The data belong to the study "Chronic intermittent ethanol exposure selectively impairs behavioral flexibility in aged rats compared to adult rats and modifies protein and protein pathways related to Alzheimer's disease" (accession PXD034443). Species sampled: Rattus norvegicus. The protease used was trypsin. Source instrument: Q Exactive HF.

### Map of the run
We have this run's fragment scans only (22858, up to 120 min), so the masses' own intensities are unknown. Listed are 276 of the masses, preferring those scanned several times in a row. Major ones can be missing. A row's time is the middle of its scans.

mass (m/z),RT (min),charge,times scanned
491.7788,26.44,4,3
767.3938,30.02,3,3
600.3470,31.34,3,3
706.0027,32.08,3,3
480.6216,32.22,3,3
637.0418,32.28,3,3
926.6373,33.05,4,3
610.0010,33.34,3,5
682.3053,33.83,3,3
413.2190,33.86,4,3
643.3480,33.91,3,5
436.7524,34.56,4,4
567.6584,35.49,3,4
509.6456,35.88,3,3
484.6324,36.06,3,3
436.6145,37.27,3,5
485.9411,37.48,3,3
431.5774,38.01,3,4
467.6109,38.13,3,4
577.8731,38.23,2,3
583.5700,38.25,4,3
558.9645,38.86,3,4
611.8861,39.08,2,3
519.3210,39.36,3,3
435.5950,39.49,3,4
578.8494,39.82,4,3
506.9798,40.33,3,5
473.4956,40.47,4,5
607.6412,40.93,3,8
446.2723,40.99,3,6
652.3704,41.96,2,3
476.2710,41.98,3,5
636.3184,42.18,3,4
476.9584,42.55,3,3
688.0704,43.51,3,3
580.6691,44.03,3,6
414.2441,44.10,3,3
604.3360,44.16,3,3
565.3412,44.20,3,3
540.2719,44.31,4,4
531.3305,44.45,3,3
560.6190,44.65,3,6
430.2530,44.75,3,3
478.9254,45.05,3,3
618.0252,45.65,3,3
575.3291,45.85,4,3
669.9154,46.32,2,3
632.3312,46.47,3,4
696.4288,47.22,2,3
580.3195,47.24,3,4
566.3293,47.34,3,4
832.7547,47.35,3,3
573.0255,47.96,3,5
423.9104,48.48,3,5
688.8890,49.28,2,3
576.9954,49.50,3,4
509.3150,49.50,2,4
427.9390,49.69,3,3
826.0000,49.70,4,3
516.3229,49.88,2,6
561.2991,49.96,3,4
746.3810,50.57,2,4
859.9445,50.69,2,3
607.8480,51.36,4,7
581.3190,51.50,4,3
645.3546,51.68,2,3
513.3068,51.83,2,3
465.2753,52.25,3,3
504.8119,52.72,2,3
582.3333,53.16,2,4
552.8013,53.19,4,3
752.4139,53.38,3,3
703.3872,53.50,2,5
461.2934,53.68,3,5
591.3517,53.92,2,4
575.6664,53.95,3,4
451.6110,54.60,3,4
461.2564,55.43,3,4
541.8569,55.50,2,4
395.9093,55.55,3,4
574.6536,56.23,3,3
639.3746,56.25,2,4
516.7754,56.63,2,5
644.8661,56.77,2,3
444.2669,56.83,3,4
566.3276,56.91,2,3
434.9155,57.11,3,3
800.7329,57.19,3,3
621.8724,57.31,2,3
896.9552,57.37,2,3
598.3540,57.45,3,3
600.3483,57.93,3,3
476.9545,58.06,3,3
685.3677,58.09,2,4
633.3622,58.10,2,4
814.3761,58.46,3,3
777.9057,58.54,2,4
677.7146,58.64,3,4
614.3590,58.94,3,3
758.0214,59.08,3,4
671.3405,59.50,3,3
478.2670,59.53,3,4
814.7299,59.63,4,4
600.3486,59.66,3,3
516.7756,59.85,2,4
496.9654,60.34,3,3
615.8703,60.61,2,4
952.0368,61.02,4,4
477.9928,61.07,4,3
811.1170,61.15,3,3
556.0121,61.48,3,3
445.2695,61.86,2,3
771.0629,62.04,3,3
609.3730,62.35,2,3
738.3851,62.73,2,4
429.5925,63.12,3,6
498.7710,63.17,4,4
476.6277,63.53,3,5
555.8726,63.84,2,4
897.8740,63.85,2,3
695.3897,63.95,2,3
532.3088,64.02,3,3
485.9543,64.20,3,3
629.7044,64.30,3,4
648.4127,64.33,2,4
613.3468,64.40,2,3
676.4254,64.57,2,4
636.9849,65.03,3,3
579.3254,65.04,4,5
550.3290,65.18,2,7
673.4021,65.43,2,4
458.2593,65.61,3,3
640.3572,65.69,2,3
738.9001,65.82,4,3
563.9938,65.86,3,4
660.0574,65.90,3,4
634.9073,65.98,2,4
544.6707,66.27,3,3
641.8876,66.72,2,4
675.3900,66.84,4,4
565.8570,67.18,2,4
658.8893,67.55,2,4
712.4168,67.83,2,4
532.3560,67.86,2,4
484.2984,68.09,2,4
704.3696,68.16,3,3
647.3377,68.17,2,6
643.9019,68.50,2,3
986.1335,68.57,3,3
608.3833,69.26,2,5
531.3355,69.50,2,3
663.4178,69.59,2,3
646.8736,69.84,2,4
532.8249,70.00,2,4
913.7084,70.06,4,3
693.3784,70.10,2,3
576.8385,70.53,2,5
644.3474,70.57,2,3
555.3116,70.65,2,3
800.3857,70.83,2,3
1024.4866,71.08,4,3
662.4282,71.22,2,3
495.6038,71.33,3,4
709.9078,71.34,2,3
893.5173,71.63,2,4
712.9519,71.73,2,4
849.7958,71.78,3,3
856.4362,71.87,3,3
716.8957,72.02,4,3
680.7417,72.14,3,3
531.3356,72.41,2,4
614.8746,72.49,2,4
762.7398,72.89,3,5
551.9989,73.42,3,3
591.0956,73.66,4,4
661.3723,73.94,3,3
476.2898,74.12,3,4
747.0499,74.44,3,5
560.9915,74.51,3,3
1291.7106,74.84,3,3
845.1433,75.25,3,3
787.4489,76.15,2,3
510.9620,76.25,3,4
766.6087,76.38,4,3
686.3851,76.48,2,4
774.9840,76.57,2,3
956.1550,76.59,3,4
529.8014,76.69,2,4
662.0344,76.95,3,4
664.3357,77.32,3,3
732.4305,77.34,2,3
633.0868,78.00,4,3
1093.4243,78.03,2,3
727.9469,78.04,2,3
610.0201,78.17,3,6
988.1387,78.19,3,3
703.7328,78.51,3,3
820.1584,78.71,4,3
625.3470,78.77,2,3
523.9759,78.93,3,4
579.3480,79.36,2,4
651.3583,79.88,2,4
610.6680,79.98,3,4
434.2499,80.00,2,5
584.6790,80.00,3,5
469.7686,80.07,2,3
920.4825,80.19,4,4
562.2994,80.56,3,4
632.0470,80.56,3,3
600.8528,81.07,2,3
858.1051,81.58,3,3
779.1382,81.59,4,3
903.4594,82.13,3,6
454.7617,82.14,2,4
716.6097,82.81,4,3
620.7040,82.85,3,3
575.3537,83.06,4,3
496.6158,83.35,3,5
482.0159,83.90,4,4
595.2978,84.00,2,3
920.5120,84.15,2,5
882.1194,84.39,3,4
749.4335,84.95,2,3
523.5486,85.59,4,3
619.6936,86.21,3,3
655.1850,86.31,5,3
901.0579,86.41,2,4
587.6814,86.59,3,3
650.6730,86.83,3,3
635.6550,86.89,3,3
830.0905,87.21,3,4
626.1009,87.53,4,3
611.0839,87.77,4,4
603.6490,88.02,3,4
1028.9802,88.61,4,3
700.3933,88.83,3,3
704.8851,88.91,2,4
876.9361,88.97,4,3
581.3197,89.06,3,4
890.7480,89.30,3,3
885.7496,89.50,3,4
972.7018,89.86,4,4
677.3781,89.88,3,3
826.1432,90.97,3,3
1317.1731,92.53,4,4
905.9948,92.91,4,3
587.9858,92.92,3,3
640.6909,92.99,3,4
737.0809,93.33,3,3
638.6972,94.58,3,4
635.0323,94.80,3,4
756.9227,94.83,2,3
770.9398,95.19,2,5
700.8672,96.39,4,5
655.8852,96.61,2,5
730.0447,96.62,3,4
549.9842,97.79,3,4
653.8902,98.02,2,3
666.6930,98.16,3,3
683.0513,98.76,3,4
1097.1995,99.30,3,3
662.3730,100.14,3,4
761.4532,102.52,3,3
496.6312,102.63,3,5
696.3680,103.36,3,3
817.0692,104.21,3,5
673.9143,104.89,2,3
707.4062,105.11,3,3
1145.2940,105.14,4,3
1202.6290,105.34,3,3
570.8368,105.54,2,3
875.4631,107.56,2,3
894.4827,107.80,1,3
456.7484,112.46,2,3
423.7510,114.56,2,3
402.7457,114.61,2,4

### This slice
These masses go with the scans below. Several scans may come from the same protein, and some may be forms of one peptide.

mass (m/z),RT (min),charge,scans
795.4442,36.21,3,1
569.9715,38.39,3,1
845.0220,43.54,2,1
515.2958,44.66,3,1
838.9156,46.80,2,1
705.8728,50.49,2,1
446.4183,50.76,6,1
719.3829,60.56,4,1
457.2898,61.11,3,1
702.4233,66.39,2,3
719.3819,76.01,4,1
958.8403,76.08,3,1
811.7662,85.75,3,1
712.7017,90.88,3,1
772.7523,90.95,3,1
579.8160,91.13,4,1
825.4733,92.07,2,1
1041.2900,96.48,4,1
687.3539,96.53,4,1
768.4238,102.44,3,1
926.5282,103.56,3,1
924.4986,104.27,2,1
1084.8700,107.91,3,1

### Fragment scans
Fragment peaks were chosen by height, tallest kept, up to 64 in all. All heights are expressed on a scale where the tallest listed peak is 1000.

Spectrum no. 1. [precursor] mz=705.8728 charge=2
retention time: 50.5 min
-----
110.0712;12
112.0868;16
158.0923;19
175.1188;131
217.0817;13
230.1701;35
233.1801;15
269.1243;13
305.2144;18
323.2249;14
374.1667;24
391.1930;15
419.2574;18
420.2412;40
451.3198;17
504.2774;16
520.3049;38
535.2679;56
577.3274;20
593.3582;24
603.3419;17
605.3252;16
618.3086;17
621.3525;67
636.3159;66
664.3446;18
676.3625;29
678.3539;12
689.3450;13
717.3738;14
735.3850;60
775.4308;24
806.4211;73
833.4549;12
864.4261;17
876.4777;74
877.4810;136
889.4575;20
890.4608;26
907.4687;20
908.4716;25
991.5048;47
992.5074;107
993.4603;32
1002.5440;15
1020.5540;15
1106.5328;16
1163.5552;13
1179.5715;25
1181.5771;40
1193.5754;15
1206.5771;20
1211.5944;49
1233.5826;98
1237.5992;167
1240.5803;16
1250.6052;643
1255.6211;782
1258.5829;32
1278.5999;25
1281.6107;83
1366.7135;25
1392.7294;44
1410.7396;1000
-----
Leading candidate: [TMTpro]-DDTVATLSER [0.99]
Source protein: Trifunctional purine biosynthetic protein adenosine-3 (Gart, A6JLG8)
Fragment ions:
175.1188	y1
391.1930	y3
504.2774	y4
605.3252	y5
676.3625	y6
775.4308	y7
876.4777	y8
991.5048	y9
420.2412	b1
535.2679	b2
636.3159	b3
735.3850	b4
806.4211	b5
907.4687	b6
1020.5540	b7
158.0923	y1-NH3
374.1667	y3-NH3
618.3086	b3-H2O
717.3738	b4-H2O
889.4575	b6-H2O
1002.5440	b7-H2O
1410.7396	p
112.0868	imm. R-NH3
305.2144	cleaved tag

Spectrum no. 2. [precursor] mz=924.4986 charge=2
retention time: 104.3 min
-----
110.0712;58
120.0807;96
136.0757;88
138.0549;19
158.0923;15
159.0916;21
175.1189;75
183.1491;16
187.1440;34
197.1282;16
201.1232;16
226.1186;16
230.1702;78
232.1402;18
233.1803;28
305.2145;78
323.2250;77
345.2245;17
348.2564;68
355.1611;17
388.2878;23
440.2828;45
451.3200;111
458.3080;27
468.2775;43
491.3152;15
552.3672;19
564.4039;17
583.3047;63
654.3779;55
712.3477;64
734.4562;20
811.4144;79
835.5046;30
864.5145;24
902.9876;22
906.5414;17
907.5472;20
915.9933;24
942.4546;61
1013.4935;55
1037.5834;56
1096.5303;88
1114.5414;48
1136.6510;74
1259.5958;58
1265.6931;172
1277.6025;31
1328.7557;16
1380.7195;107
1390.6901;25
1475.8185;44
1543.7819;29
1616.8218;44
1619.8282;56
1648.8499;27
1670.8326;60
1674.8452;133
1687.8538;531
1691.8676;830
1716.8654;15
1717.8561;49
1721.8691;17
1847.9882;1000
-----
Leading candidate: [TMTpro]-YDEVMATYILLGR [0.99]
Source protein: Serine/threonine-protein kinase MARK1 (Mark1, O08678)
Fragment ions:
175.1189	y1
232.1402	y2
345.2245	y3
458.3080	y4
734.4562	y6
835.5046	y7
906.5414	y8
1037.5834	y9
1136.6510	y10
1265.6931	y11
1380.7195	y12
468.2775	b1
583.3047	b2
712.3477	b3
811.4144	b4
942.4546	b5
1013.4935	b6
1114.5414	b7
1277.6025	b8
1390.6901	b9
158.0923	y1-NH3
1096.5303	b7-H2O
1259.5958	b8-H2O
440.2828	a1
915.9933	p-NH3^2
1847.9882	p
136.0757	imm. Y
305.2145	cleaved tag
907.5472	y8 isotope

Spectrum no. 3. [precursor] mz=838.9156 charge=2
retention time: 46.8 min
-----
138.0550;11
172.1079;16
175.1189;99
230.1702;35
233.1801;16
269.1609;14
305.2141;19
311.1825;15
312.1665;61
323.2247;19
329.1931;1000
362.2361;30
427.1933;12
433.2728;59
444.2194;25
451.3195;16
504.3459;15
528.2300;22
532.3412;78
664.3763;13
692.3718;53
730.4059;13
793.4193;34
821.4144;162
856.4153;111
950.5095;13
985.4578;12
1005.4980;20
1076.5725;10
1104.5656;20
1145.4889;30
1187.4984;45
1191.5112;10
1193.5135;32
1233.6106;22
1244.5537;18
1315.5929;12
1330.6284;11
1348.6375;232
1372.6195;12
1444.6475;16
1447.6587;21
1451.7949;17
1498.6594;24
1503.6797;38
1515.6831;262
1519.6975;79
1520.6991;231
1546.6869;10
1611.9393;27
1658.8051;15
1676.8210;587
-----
Leading candidate: [TMTpro]-GAVC[Carbamidomethyl]EPSVEDPGR [0.99]
Source protein: Agrin (Agrn, A0ABK0LCI1)
Fragment ions:
175.1189	y1
329.1931	y3
444.2194	y4
856.4153	y8
985.4578	y9
1145.4889	y10
1244.5537	y11
1315.5929	y12
362.2361	b1
433.2728	b2
532.3412	b3
692.3718	b4
821.4144	b5
1005.4980	b7
1104.5656	b8
1233.6106	b9
1348.6375	b10
311.1825	y3-H2O
312.1665	y3-NH3
427.1933	y4-NH3
1330.6284	b10-H2O
504.3459	a3
664.3763	a4
793.4193	a5
1076.5725	a8
1676.8210	p
528.2300	internal-PSVED
305.2141	cleaved tag

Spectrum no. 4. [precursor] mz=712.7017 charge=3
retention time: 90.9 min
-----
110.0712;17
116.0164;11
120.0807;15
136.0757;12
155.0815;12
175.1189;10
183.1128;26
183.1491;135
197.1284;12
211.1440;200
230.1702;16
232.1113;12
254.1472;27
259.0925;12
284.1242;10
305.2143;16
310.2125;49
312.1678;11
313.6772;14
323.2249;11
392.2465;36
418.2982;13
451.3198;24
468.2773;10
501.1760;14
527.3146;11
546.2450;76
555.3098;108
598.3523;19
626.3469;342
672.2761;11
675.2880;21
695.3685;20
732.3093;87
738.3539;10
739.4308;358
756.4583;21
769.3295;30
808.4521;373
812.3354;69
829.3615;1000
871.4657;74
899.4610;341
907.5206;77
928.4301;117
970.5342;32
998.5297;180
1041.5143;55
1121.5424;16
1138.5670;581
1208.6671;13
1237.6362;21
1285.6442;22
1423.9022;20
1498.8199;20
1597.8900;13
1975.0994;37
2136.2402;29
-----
Leading candidate: [TMTpro]-SYALC[Carbamidomethyl]VPLVPGEGC[Carbamidomethyl]GPR [0.99]
Source protein: UMP-CMP kinase 2, mitochondrial (Cmpk2, D3ZC63)
Fragment ions:
175.1189	y1
546.2450	y5
675.2880	y6
732.3093	y7
829.3615	y8
928.4301	y9
1041.5143	y10
1138.5670	y11
1237.6362	y12
392.2465	b1
555.3098	b2
626.3469	b3
739.4308	b4
899.4610	b5
998.5297	b6
1208.6671	b8
312.1678	y3-NH3
812.3354	y8-NH3
1121.5424	y11-NH3
527.3146	a2
598.3523	a3
871.4657	a5
970.5342	a6
155.0815	internal-PG
183.1491	internal-PL-CO
197.1284	internal-VP
211.1440	internal-PL
284.1242	internal-PGE
310.2125	internal-VPL
501.1760	internal-PGEGC[Carbamidomethyl]
136.0757	imm. Y
305.2143	cleaved tag

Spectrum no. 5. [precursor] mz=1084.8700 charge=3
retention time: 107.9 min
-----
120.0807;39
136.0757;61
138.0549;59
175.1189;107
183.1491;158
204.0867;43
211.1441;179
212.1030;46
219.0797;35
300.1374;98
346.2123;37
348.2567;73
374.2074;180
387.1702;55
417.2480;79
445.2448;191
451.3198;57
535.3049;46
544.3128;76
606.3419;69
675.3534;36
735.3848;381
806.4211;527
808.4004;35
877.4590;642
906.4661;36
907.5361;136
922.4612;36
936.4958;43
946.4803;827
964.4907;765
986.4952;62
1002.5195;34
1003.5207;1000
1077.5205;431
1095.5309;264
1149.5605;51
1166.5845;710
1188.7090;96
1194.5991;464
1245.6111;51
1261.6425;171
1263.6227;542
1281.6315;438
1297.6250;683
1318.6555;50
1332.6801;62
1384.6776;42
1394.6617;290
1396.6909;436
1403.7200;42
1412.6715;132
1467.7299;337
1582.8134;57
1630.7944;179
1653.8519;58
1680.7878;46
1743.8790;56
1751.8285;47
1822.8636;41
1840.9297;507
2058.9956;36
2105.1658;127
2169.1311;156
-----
Leading candidate: [TMTpro]-TEAEAASMVSMPLYAVMYPVFNELER [0.99]
Source protein: Programmed cell death protein 10 (Pdcd10, Q6NX65)
Fragment ions:
175.1189	y1
417.2480	y3
906.4661	y7
1003.5207	y8
1166.5845	y9
1297.6250	y10
1396.6909	y11
1467.7299	y12
1630.7944	y13
1743.8790	y14
1840.9297	y15
986.4952	y16^2
2058.9956	y17
535.3049	b2
606.3419	b3
735.3848	b4
806.4211	b5
877.4590	b6
964.4907	b7
1095.5309	b8
1194.5991	b9
1281.6315	b10
1412.6715	b11
1149.5605	y9-NH3
946.4803	b7-H2O
1077.5205	b8-H2O
1263.6227	b10-H2O
1394.6617	b11-H2O
936.4958	a7
1384.6776	a11
183.1491	internal-PL-CO
211.1441	internal-PL
219.0797	internal-SM
374.2074	internal-PLY
445.2448	internal-PLYA
544.3128	internal-PLYAV
675.3534	internal-PLYAVM
120.0807	imm. F
136.0757	imm. Y

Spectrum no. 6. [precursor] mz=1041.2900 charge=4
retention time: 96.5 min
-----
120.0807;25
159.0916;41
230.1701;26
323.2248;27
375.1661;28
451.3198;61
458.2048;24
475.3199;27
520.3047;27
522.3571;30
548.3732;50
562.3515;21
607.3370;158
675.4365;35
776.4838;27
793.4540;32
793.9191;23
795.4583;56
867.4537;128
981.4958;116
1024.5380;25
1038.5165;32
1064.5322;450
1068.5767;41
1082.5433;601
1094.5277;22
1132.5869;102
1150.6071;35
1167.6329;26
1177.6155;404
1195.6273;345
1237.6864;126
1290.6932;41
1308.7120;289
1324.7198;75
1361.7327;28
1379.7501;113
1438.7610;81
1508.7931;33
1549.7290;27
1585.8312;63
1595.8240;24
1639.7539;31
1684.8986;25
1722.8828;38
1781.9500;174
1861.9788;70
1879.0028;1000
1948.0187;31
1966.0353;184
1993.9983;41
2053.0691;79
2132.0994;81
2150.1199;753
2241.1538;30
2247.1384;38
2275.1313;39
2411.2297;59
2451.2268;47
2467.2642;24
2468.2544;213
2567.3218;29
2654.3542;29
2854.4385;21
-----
Leading candidate: [TMTpro]-GGTSPYNTLIAESVGFNPSSPPVFNSPGSYREPK[TMTpro] [0.99]
Source protein: Adhesion G protein-coupled receptor L1 (Adgrl1, O88917)
Fragment ions:
451.3198	y1
548.3732	y2
1237.6864	y8
1324.7198	y9
1438.7610	y10
1585.8312	y11
1684.8986	y12
1781.9500	y13
1879.0028	y14
1966.0353	y15
2053.0691	y16
2150.1199	y17
1132.5869	y18^2
2411.2297	y19
2468.2544	y20
2567.3218	y21
2654.3542	y22
2854.4385	y24
520.3047	b3
607.3370	b4
867.4537	b6
981.4958	b7
1082.5433	b8
1195.6273	b9
1308.7120	b10
1379.7501	b11
1508.7931	b12
1595.8240	b13
1861.9788	y14-NH3
1948.0187	y15-H2O
2132.0994	y17-H2O
2247.1384	y18-NH3
2451.2268	y20-NH3
1064.5322	b8-H2O
1177.6155	b9-H2O
1290.6932	b10-H2O
1361.7327	b11-H2O
1167.6329	a9
375.1661	internal-PYN
120.0807	imm. F

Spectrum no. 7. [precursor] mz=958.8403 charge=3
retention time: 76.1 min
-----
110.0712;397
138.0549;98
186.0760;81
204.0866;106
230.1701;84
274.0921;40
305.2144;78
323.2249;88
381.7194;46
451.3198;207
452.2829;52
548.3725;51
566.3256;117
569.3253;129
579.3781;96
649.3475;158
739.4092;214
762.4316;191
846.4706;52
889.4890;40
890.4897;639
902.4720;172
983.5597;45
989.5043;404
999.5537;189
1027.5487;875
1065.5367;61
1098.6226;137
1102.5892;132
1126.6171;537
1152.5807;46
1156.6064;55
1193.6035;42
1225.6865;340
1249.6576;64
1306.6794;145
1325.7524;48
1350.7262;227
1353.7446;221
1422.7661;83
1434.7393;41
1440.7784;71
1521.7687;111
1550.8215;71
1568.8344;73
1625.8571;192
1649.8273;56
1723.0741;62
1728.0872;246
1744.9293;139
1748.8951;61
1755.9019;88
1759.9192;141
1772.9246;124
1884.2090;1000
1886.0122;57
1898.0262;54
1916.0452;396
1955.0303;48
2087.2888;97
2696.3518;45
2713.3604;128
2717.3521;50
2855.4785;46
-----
Leading candidate: [TMTpro]-SEQLQHVVQSQGFISYC[Carbamidomethyl]QK[TMTpro] [0.99]
Source protein: Protein transport protein Sec31A (Sec31a, Q9Z2Q1)
Fragment ions:
451.3198	y1
579.3781	y2
739.4092	y3
902.4720	y4
989.5043	y5
1102.5892	y6
1249.6576	y7
1306.6794	y8
1434.7393	y9
1521.7687	y10
1649.8273	y11
1748.8951	y12
649.3475	b3
762.4316	b4
890.4897	b5
1027.5487	b6
1126.6171	b7
1225.6865	b8
1353.7446	b9
1440.7784	b10
1568.8344	b11
1625.8571	b12
1772.9246	b13
1886.0122	b14
1422.7661	b10-H2O
1550.8215	b11-H2O
1755.9019	b13-NH3
1955.0303	b15-H2O
999.5537	a6
1098.6226	a7
1325.7524	a9
1744.9293	a13
110.0712	imm. H
305.2144	cleaved tag

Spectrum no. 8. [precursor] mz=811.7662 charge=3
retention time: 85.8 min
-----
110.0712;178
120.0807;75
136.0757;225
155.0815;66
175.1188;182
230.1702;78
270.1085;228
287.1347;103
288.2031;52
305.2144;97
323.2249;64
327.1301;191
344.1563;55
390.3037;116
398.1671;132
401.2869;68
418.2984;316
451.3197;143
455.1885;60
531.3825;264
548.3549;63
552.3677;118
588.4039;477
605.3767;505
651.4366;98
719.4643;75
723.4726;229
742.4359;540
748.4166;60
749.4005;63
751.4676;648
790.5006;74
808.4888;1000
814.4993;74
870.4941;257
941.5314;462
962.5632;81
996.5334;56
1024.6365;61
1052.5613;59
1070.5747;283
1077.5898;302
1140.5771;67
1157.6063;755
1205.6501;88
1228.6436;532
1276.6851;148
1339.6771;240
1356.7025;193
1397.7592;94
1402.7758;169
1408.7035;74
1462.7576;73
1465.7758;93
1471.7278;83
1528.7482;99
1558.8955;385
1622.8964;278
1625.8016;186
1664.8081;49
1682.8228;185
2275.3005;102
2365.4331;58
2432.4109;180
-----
Leading candidate: [TMTpro]-LLGYGPGDQASEAQHGFLLR [0.99]
Source protein: UMP-CMP kinase 2, mitochondrial (Cmpk2, D3ZC63)
Fragment ions:
175.1188	y1
288.2031	y2
401.2869	y3
548.3549	y4
605.3767	y5
742.4359	y6
870.4941	y7
941.5314	y8
1070.5747	y9
1157.6063	y10
1228.6436	y11
1356.7025	y12
1471.7278	y13
1528.7482	y14
1625.8016	y15
1682.8228	y16
418.2984	b1
531.3825	b2
588.4039	b3
751.4676	b4
808.4888	b5
962.5632	b7
1077.5898	b8
1205.6501	b9
1276.6851	b10
1052.5613	y9-H2O
1140.5771	y10-NH3
1339.6771	y12-NH3
1664.8081	y16-H2O
390.3037	a1
723.4726	a4
155.0815	internal-GP
270.1085	internal-PGD
287.1347	internal-QAS
327.1301	internal-GPGD
398.1671	internal-PGDQ
110.0712	imm. H
120.0807	imm. F
136.0757	imm. Y
305.2144	cleaved tag

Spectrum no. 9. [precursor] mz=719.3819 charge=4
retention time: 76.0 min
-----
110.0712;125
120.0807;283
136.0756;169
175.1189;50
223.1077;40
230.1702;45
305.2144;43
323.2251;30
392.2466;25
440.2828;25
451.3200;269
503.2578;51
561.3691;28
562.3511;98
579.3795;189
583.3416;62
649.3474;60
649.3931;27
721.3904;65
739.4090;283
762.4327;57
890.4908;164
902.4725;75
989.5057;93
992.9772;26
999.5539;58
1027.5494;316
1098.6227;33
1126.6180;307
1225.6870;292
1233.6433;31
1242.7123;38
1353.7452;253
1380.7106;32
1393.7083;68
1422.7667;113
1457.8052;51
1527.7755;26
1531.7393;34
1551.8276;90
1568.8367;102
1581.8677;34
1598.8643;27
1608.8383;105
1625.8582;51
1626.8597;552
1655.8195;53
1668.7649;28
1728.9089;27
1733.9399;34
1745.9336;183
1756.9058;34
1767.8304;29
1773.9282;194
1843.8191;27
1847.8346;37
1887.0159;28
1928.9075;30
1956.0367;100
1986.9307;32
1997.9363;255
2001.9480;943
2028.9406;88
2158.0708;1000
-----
Same neutral mass as scan 7, at another charge and at about the same time. The peaks in common include that scan's b9, b11, b12, y1, y2, y3, y4 and y5.
Leading candidate: [TMTpro]-SEQLQHVVQSQGFISYC[Carbamidomethyl]QK[TMTpro] [0.99]
Source protein: Protein transport protein Sec31A (Sec31a, Q9Z2Q1)
Fragment ions:
451.3200	y1
579.3795	y2
739.4090	y3
902.4725	y4
989.5057	y5
392.2466	b1
649.3474	b3
762.4327	b4
890.4908	b5
1027.5494	b6
1126.6180	b7
1225.6870	b8
1353.7452	b9
1568.8367	b11
1625.8582	b12
561.3691	y2-H2O
562.3511	y2-NH3
1422.7667	b10-H2O
1608.8383	b12-NH3
999.5539	a6
1098.6227	a7
110.0712	imm. H
120.0807	imm. F
136.0756	imm. Y
305.2144	cleaved tag

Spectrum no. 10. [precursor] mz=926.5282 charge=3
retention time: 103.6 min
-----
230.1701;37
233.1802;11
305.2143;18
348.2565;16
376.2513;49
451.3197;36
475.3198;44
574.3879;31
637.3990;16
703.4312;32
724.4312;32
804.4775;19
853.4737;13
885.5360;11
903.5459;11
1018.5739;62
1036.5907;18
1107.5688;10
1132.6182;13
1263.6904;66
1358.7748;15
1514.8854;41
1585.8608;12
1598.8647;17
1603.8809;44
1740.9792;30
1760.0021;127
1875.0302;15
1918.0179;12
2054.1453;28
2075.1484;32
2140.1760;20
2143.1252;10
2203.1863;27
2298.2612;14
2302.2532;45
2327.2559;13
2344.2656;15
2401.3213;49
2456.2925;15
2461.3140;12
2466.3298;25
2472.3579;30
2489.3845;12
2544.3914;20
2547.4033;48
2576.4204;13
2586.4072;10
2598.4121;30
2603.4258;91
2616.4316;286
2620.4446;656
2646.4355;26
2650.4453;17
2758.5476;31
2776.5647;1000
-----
Leading candidate: [TMTpro]-AVVETVDNLLRPEALESWK[TMTpro] [0.99]
Source protein: Adhesion G protein-coupled receptor L1 (Adgrl1, O88917)
Fragment ions:
451.3197	y1
637.3990	y2
724.4312	y3
853.4737	y4
1263.6904	y8
1760.0021	y12
1875.0302	y13
2075.1484	y15
376.2513	b1
475.3198	b2
574.3879	b3
703.4312	b4
804.4775	b5
903.5459	b6
1018.5739	b7
1132.6182	b8
1358.7748	b10
1514.8854	b11
1740.9792	b13
2054.1453	b16
2327.2559	b18
885.5360	b6-H2O
348.2565	a1
305.2143	cleaved tag

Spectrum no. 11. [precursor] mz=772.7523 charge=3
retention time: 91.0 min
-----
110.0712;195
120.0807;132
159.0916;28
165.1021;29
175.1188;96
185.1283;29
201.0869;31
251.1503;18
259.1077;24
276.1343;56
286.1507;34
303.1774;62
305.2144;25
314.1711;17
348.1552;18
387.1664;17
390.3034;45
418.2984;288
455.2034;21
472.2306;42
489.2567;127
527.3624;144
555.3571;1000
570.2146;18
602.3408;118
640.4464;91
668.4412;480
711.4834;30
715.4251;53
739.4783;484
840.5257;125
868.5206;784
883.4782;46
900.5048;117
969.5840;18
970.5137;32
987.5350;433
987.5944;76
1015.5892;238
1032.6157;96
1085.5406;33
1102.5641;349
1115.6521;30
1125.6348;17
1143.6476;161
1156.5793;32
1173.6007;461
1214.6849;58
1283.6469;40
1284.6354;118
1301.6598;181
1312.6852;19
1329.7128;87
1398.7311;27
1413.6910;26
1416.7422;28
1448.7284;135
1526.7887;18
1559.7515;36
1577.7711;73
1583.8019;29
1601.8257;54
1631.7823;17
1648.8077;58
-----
Leading candidate: [TMTpro]-LHLAEFQADSQGLLWQR [0.99]
Source protein: UMP-CMP kinase 2, mitochondrial (Cmpk2, D3ZC63)
Fragment ions:
175.1188	y1
303.1774	y2
489.2567	y3
602.3408	y4
715.4251	y5
900.5048	y7
987.5350	y8
1102.5641	y9
1173.6007	y10
1301.6598	y11
1448.7284	y12
1577.7711	y13
1648.8077	y14
418.2984	b1
555.3571	b2
668.4412	b3
739.4783	b4
868.5206	b5
1015.5892	b6
1143.6476	b7
1214.6849	b8
1329.7128	b9
1416.7422	b10
1601.8257	b12
286.1507	y2-NH3
472.2306	y3-NH3
883.4782	y7-NH3
970.5137	y8-NH3
1085.5406	y9-NH3
1156.5793	y10-NH3
1283.6469	y11-H2O
1284.6354	y11-NH3
1559.7515	y13-H2O
1631.7823	y14-NH3
1125.6348	b7-H2O
1312.6852	b9-NH3
1398.7311	b10-H2O
1526.7887	b11-H2O
1583.8019	b12-H2O
390.3034	a1
527.3624	a2
640.4464	a3
711.4834	a4
840.5257	a5
987.5944	a6
1115.6521	a7
185.1283	internal-LA
201.0869	internal-AE
251.1503	internal-HL
276.1343	internal-FQ
314.1711	internal-LAE
348.1552	internal-AEF
110.0712	imm. H
120.0807	imm. F
159.0916	imm. W
305.2144	cleaved tag

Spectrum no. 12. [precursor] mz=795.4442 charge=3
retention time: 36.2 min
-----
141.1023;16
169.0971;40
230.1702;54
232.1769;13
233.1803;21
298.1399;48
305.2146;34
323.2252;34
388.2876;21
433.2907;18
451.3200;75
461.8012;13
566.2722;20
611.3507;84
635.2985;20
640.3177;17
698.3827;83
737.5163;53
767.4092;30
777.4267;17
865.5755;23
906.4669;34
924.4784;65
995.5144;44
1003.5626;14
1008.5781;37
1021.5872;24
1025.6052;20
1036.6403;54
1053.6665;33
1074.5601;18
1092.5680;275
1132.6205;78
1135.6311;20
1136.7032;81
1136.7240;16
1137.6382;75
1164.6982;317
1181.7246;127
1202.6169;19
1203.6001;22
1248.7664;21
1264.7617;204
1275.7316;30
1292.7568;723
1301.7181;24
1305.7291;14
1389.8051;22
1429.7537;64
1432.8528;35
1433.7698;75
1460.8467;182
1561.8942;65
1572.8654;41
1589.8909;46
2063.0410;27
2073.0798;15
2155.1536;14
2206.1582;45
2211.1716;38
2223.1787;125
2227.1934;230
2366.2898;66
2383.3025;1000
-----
Leading candidate: [TMTpro]-K[TMTpro]GAGGGQQPAEPSC[Carbamidomethyl]K[TMTpro] [0.99]
Source protein: Alpha-2A adrenergic receptor (Adra2a, P22909)
Fragment ions:
451.3200	y1
611.3507	y2
698.3827	y3
924.4784	y5
995.5144	y6
1092.5680	y7
737.5163	b1
865.5755	b3
433.2907	b3^2
461.8012	b4^2
1036.6403	b6
1164.6982	b7
1292.7568	b8
1389.8051	b9
1460.8467	b10
1589.8909	b11
777.4267	y4-H2O
906.4669	y5-H2O
1074.5601	y7-H2O
1202.6169	y8-H2O
1203.6001	y8-NH3
1275.7316	b8-NH3
1572.8654	b11-NH3
1136.7032	a7
1264.7617	a8
1432.8528	a10
1561.8942	a11
141.1023	internal-PA-CO
169.0971	internal-PA
298.1399	internal-PAE
305.2146	cleaved tag

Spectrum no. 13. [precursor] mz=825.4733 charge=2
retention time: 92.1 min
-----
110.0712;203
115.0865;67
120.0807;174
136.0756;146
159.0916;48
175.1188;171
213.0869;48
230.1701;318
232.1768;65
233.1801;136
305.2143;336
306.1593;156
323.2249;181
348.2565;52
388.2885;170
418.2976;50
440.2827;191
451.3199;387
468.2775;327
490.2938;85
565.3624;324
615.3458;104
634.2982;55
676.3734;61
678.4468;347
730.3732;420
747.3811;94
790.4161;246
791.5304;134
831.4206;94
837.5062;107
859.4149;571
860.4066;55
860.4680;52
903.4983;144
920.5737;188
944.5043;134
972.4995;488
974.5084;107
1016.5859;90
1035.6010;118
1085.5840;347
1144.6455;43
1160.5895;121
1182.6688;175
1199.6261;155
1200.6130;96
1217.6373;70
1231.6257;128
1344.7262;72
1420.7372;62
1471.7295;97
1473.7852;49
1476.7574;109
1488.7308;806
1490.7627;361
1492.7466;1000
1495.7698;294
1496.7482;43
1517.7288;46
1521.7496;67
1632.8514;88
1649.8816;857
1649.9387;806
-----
Leading candidate: [TMTpro]-YFDEILNK[TMTpro] [0.99]
Source protein: Plexin C1 (Plxnc1, A0A8I5ZKT8)
Fragment ions:
451.3199	y1
565.3624	y2
678.4468	y3
791.5304	y4
920.5737	y5
1035.6010	y6
1182.6688	y7
468.2775	b1
615.3458	b2
730.3732	b3
859.4149	b4
972.4995	b5
1085.5840	b6
1199.6261	b7
440.2827	a1
831.4206	a4
944.5043	a5
1649.9387	p
120.0807	imm. F
136.0756	imm. Y
305.2143	cleaved tag

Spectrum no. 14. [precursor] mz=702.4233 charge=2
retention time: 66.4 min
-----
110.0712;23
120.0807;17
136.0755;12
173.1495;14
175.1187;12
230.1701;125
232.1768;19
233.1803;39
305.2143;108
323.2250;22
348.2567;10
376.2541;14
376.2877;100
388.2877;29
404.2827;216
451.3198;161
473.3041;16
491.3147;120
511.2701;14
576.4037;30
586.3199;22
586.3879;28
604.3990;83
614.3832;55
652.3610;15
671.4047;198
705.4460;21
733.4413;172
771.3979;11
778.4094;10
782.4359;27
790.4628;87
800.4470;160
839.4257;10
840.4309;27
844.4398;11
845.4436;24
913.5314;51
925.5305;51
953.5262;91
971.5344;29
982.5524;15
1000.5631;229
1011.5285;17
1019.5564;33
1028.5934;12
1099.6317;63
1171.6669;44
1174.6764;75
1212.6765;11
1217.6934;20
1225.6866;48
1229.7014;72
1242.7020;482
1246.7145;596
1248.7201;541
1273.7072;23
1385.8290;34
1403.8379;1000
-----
Leading candidate: [TMTpro]-AFESTLK[TMTpro] [0.55]
Source protein: Diacylglycerol kinase (Dgkh, D3ZSZ6), if the peptide is right
Fragment ions:
451.3198	y1
1028.5934	y6
376.2541	b1
652.3610	b3
953.5262	b6
348.2567	a1
925.5305	a6
1403.8379	p
120.0807	imm. F
305.2143	cleaved tag

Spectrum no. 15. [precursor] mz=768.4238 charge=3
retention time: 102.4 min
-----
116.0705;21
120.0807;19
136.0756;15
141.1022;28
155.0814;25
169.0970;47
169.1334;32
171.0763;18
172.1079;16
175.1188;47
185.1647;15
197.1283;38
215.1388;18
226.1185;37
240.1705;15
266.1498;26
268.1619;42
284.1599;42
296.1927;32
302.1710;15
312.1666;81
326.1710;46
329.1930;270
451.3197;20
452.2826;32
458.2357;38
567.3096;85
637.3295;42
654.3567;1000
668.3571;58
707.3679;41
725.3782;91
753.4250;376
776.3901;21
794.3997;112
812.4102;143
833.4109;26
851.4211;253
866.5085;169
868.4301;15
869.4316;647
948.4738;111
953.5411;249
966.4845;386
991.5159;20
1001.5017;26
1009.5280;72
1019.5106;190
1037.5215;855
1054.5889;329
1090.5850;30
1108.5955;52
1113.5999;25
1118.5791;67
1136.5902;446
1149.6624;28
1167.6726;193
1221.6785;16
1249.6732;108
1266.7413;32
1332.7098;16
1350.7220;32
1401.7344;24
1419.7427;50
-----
Leading candidate: [TMTpro]-FDTGSGPAVLTSLVPVEPGR [0.99]
Source protein: Agrin (Agrn, A0ABK0LCI1)
Fragment ions:
175.1188	y1
329.1930	y3
458.2357	y4
654.3567	y6
753.4250	y7
866.5085	y8
953.5411	y9
1054.5889	y10
1167.6726	y11
1266.7413	y12
452.2826	b1
567.3096	b2
668.3571	b3
725.3782	b4
812.4102	b5
869.4316	b6
966.4845	b7
1037.5215	b8
1136.5902	b9
1249.6732	b10
1350.7220	b11
312.1666	y3-NH3
637.3295	y6-NH3
1149.6624	y11-H2O
707.3679	b4-H2O
794.3997	b5-H2O
851.4211	b6-H2O
948.4738	b7-H2O
1019.5106	b8-H2O
1118.5791	b9-H2O
1332.7098	b11-H2O
1419.7427	b12-H2O
1009.5280	a8
1108.5955	a9
1221.6785	a10
141.1022	internal-PA-CO
155.0814	internal-GP
169.0970	internal-PA
169.1334	internal-VP-CO
197.1283	internal-VP
215.1388	internal-LT
226.1185	internal-GPA
284.1599	internal-LTS-H2O
302.1710	internal-LTS
326.1710	internal-PVE
120.0807	imm. F

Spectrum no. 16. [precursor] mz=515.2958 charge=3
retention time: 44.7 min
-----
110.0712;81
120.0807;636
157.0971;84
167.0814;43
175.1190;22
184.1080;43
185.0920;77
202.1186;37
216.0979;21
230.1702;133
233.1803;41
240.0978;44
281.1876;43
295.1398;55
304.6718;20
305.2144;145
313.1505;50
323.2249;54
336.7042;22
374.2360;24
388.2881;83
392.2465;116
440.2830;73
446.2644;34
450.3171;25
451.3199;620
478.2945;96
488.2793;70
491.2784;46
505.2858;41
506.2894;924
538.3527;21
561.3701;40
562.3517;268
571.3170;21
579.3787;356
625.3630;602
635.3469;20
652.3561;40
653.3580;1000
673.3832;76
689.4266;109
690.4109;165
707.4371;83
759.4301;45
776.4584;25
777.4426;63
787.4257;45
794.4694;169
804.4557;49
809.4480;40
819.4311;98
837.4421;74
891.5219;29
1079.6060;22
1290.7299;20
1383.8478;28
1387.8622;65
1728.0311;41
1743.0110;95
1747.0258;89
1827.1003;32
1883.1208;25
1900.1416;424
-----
Leading candidate: [TMTpro]-SNFPSQQK[TMTpro] [0.99]
Source protein: Trifunctional purine biosynthetic protein adenosine-3 (Gart, A6JLG8)
Fragment ions:
451.3199	y1
579.3787	y2
707.4371	y3
794.4694	y4
891.5219	y5
446.2644	y5^2
392.2465	b1
506.2894	b2
653.3580	b3
837.4421	b5
561.3701	y2-H2O
562.3517	y2-NH3
689.4266	y3-H2O
690.4109	y3-NH3
776.4584	y4-H2O
777.4426	y4-NH3
488.2793	b2-H2O
635.3469	b3-H2O
819.4311	b5-H2O
478.2945	a2
625.3630	a3
809.4480	a5
157.0971	internal-PS-CO
167.0814	internal-PS-H2O
185.0920	internal-PS
216.0979	internal-SQ
295.1398	internal-PSQ-H2O
313.1505	internal-PSQ
120.0807	imm. F
305.2144	cleaved tag

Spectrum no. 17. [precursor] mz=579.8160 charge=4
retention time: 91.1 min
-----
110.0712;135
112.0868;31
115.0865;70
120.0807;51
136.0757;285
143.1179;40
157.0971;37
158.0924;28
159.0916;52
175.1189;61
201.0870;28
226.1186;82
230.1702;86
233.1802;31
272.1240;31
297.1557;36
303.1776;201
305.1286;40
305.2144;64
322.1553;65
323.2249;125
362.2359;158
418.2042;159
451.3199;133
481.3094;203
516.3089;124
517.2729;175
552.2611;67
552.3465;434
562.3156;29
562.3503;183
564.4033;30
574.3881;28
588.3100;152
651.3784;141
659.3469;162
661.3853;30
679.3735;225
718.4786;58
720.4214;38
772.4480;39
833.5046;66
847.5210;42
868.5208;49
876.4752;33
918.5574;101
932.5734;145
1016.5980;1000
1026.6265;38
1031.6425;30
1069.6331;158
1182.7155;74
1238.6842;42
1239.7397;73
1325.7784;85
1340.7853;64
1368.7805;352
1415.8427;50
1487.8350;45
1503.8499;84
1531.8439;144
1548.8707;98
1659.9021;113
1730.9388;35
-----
The same neutral mass as scan 11, at another charge and at about the same time. Recurring here: that scan's b5, y1 and y2.
Leading candidate: [TMTpro]-LHLAEFQADSQGLLWQR [0.90]
Source protein: UMP-CMP kinase 2, mitochondrial (Cmpk2, D3ZC63)
Fragment ions:
175.1189	y1
303.1776	y2
772.4480	y6
868.5208	b5
158.0924	y1-NH3
110.0712	imm. H
112.0868	imm. R-NH3
120.0807	imm. F
159.0916	imm. W
305.2144	cleaved tag

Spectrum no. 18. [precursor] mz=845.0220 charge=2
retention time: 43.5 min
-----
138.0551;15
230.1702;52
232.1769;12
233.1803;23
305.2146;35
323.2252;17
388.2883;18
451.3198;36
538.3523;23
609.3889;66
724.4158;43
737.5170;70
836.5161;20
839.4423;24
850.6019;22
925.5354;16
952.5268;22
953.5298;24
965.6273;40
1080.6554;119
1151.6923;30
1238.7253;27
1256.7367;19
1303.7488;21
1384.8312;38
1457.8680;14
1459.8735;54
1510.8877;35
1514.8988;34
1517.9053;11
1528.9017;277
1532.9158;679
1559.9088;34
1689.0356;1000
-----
Leading candidate: [TMTpro]-K[TMTpro]LDDASK[TMTpro] [0.99]
Source protein: Protein transport protein Sec31A (Sec31a, Q9Z2Q1)
Fragment ions:
451.3198	y1
538.3523	y2
609.3889	y3
724.4158	y4
839.4423	y5
952.5268	y6
737.5170	b1
850.6019	b2
965.6273	b3
1080.6554	b4
1151.6923	b5
1238.7253	b6
836.5161	p-NH3^2
1689.0356	p
305.2146	cleaved tag
953.5298	y6 isotope

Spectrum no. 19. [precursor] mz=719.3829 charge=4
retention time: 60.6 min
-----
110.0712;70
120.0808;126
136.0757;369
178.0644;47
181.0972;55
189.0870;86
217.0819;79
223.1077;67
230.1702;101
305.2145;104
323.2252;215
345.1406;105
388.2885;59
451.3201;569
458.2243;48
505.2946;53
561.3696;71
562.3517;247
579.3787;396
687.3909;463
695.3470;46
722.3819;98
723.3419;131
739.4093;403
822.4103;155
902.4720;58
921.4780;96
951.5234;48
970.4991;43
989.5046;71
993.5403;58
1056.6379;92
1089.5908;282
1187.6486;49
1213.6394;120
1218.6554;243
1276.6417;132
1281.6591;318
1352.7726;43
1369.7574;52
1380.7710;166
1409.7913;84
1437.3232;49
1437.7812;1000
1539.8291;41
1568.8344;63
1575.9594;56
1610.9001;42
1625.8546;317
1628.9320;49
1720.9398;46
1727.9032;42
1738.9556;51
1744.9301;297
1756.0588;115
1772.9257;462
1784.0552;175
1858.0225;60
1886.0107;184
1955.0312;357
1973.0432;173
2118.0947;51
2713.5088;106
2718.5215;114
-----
Same neutral mass as scan 7, in a different charge state, but 16 min earlier. Recurring here: that scan's b12, b13, b14, y1, y2, y3, y4 and y5.
Leading candidate: [TMTpro]-SEQLQHVVQSQGFISYC[Carbamidomethyl]QK[TMTpro] [0.90]
Source protein: Protein transport protein Sec31A (Sec31a, Q9Z2Q1)
Fragment ions:
451.3201	y1
579.3787	y2
739.4093	y3
902.4720	y4
989.5046	y5
1568.8344	b11
1625.8546	b12
1772.9257	b13
1886.0107	b14
1973.0432	b15
561.3696	y2-H2O
562.3517	y2-NH3
722.3819	y3-NH3
1955.0312	b15-H2O
2118.0947	b16-H2O
1744.9301	a13
1858.0225	a14
110.0712	imm. H
120.0808	imm. F
136.0757	imm. Y
305.2145	cleaved tag

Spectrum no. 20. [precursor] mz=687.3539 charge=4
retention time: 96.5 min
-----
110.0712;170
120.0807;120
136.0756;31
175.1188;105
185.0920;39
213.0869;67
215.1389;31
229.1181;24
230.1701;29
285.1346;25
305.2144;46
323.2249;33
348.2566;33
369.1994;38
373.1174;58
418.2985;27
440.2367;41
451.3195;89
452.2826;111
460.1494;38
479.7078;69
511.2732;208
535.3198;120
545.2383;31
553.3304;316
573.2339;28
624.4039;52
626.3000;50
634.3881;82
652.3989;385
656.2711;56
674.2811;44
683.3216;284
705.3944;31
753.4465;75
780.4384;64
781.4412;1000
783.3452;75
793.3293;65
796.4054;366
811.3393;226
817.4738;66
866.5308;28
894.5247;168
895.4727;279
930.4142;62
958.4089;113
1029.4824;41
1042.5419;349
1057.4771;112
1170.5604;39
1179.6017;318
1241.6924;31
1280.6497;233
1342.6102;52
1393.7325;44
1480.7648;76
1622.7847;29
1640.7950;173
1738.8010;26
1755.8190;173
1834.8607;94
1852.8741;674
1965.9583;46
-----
Leading candidate: [TMTpro]-FTVELPDC[Carbamidomethyl]SLTHFVLGDAAGHR [0.99]
Source protein: UMP-CMP kinase 2, mitochondrial (Cmpk2, D3ZC63)
Fragment ions:
175.1188	y1
369.1994	y3
440.2367	y4
511.2732	y5
626.3000	y6
683.3216	y7
796.4054	y8
895.4727	y9
1042.5419	y10
1179.6017	y11
1280.6497	y12
1393.7325	y13
1480.7648	y14
1640.7950	y15
1755.8190	y16
1852.8741	y17
1965.9583	y18
452.2826	b1
553.3304	b2
652.3989	b3
781.4412	b4
894.5247	b5
1622.7847	y15-H2O
1738.8010	y16-NH3
1834.8607	y17-H2O
535.3198	b2-H2O
634.3881	b3-H2O
624.4039	a3
753.4465	a4
866.5308	a5
185.0920	internal-PD-CO
213.0869	internal-PD
215.1389	internal-LT
229.1181	internal-VE
285.1346	internal-HF
373.1174	internal-PDC[Carbamidomethyl]
460.1494	internal-PDC[Carbamidomethyl]S
573.2339	internal-PDC[Carbamidomethyl]SL
674.2811	internal-PDC[Carbamidomethyl]SLT
110.0712	imm. H
120.0807	imm. F
305.2144	cleaved tag

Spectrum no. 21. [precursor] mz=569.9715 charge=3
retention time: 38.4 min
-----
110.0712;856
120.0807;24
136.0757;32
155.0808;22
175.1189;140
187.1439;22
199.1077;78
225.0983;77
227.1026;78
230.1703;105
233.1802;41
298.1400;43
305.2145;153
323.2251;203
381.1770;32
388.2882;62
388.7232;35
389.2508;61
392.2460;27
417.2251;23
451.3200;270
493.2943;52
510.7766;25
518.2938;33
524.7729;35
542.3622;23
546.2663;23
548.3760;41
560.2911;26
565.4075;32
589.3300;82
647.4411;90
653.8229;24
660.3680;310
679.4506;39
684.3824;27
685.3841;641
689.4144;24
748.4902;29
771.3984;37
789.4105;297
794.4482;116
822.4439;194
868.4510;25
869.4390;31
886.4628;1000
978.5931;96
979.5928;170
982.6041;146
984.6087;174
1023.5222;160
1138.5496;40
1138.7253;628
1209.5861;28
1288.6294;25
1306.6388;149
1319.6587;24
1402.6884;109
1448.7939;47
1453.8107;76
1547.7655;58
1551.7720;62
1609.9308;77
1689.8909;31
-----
Leading candidate: [TMTpro]-PPADHPEAAETLR [0.99]
Source protein: CAP-Gly domain-containing linker protein 2 (Clip2, O55156)
Fragment ions:
175.1189	y1
389.2508	y3
518.2938	y4
589.3300	y5
660.3680	y6
789.4105	y7
886.4628	y8
1023.5222	y9
1138.5496	y10
1209.5861	y11
1306.6388	y12
653.8229	y12^2
685.3841	b4
822.4439	b5
524.7729	b7^2
560.2911	b8^2
1319.6587	b10
771.3984	y7-H2O
868.4510	y8-H2O
869.4390	y8-NH3
1288.6294	y12-H2O
1402.6884	b11-H2O
542.3622	a3
794.4482	a5
199.1077	internal-PE-CO
227.1026	internal-PE
298.1400	internal-PEA
110.0712	imm. H
305.2145	cleaved tag

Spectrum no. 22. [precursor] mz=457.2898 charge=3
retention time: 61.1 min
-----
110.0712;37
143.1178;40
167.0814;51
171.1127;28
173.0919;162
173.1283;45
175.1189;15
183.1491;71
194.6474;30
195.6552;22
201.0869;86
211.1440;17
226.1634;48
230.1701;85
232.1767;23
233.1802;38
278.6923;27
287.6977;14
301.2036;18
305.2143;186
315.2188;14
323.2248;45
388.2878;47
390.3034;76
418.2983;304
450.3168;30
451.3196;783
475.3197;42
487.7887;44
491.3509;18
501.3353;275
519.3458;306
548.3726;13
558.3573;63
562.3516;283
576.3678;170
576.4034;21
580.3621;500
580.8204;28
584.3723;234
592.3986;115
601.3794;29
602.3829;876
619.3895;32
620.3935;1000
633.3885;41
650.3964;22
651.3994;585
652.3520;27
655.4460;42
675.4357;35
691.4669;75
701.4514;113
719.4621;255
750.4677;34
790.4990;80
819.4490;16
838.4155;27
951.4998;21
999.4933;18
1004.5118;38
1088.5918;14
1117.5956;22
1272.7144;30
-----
Leading candidate: [TMTpro]-LTTVAEK[TMTpro] [0.99]
Source protein: CAP-Gly domain-containing linker protein 2 (Clip2, O55156)
Fragment ions:
451.3196	y1
226.1634	y1^2
580.3621	y2
651.3994	y3
750.4677	y4
418.2983	b1
519.3458	b2
620.3935	b3
719.4621	b4
790.4990	b5
562.3516	y2-H2O
633.3885	y3-H2O
501.3353	b2-H2O
602.3829	b3-H2O
701.4514	b4-H2O
390.3034	a1
491.3509	a2
592.3986	a3
691.4669	a4
143.1178	internal-VA-CO
171.1127	internal-VA
173.0919	internal-AE-CO
201.0869	internal-AE
305.2143	cleaved tag

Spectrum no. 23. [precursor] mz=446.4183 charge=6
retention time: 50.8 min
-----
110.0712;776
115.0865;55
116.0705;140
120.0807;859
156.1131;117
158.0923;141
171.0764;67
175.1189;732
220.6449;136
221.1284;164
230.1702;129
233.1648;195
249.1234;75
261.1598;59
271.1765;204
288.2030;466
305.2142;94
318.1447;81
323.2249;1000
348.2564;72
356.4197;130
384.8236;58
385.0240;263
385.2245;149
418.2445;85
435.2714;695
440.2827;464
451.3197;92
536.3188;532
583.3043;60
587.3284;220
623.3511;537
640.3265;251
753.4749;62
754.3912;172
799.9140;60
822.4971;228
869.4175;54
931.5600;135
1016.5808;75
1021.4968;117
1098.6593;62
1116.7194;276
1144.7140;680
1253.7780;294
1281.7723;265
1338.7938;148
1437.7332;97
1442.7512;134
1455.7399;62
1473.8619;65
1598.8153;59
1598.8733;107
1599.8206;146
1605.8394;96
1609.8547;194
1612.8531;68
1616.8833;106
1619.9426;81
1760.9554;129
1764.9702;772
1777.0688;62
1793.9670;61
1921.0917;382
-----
Leading candidate: no confident match

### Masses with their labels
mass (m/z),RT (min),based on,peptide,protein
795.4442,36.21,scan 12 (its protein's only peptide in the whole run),[TMTpro]-K[TMTpro]GAGGGQQPAEPSC[Carbamidomethyl]K[TMTpro],Adra2a (rests on one peptide)
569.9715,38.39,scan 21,[TMTpro]-PPADHPEAAETLR,Clip2
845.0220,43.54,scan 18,[TMTpro]-K[TMTpro]LDDASK[TMTpro],Sec31a
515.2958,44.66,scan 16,[TMTpro]-SNFPSQQK[TMTpro],Gart
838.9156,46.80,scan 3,[TMTpro]-GAVC[Carbamidomethyl]EPSVEDPGR,Agrn
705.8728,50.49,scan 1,[TMTpro]-DDTVATLSER,Gart
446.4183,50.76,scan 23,unknown,-
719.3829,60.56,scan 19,[TMTpro]-SEQLQHVVQSQGFISYC[Carbamidomethyl]QK[TMTpro],Sec31a
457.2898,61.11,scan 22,[TMTpro]-LTTVAEK[TMTpro],Clip2
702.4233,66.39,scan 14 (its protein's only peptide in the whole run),[TMTpro]-AFESTLK[TMTpro] (uncertain),"Dgkh, if the peptide is right (rests on one peptide)"
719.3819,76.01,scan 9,[TMTpro]-SEQLQHVVQSQGFISYC[Carbamidomethyl]QK[TMTpro],Sec31a
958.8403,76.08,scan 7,[TMTpro]-SEQLQHVVQSQGFISYC[Carbamidomethyl]QK[TMTpro],Sec31a
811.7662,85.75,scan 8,[TMTpro]-LLGYGPGDQASEAQHGFLLR,Cmpk2
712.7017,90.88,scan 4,[TMTpro]-SYALC[Carbamidomethyl]VPLVPGEGC[Carbamidomethyl]GPR,Cmpk2
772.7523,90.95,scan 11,[TMTpro]-LHLAEFQADSQGLLWQR,Cmpk2
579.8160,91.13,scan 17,[TMTpro]-LHLAEFQADSQGLLWQR,Cmpk2
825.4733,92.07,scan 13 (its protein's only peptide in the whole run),[TMTpro]-YFDEILNK[TMTpro],Plxnc1 (rests on one peptide)
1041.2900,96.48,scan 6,[TMTpro]-GGTSPYNTLIAESVGFNPSSPPVFNSPGSYREPK[TMTpro],Adgrl1
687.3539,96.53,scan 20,[TMTpro]-FTVELPDC[Carbamidomethyl]SLTHFVLGDAAGHR,Cmpk2
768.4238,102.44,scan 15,[TMTpro]-FDTGSGPAVLTSLVPVEPGR,Agrn
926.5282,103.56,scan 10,[TMTpro]-AVVETVDNLLRPEALESWK[TMTpro],Adgrl1
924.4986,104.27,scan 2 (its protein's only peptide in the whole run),[TMTpro]-YDEVMATYILLGR,Mark1 (rests on one peptide)
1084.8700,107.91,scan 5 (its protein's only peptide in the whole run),[TMTpro]-TEAEAASMVSMPLYAVMYPVFNELER,Pdcd10 (rests on one peptide)

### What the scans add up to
- Scans 1 and 16: 2 peptides of Trifunctional purine biosynthetic protein adenosine-3 (Gart, A6JLG8). These scans cover residues 799-806 and 966-975 of its 1010 residues.
- Scans 3 and 15: 2 peptides of Agrin (Agrn, A0ABK0LCI1). These scans cover residues 182-194 and 1338-1357 of its 1949 residues.
- Scans 4, 8, 11, 17 and 20: 4 peptides of UMP-CMP kinase 2, mitochondrial (Cmpk2, D3ZC63). These scans cover residues 37-58, 72-88, 115-134 and 159-175 of its 447 residues.
- Scans 6 and 10: 2 peptides of Adhesion G protein-coupled receptor L1 (Adgrl1, O88917). These scans cover residues 619-637 and 1238-1271 of its 1515 residues.
- Scans 7, 9, 18 and 19: 2 peptides of Protein transport protein Sec31A (Sec31a, Q9Z2Q1). These scans cover residues 441-459 and 1171-1177 of its 1249 residues.
- Scans 21 and 22: 2 peptides of CAP-Gly domain-containing linker protein 2 (Clip2, O55156). These scans cover residues 497-503 and 533-545 of its 1046 residues.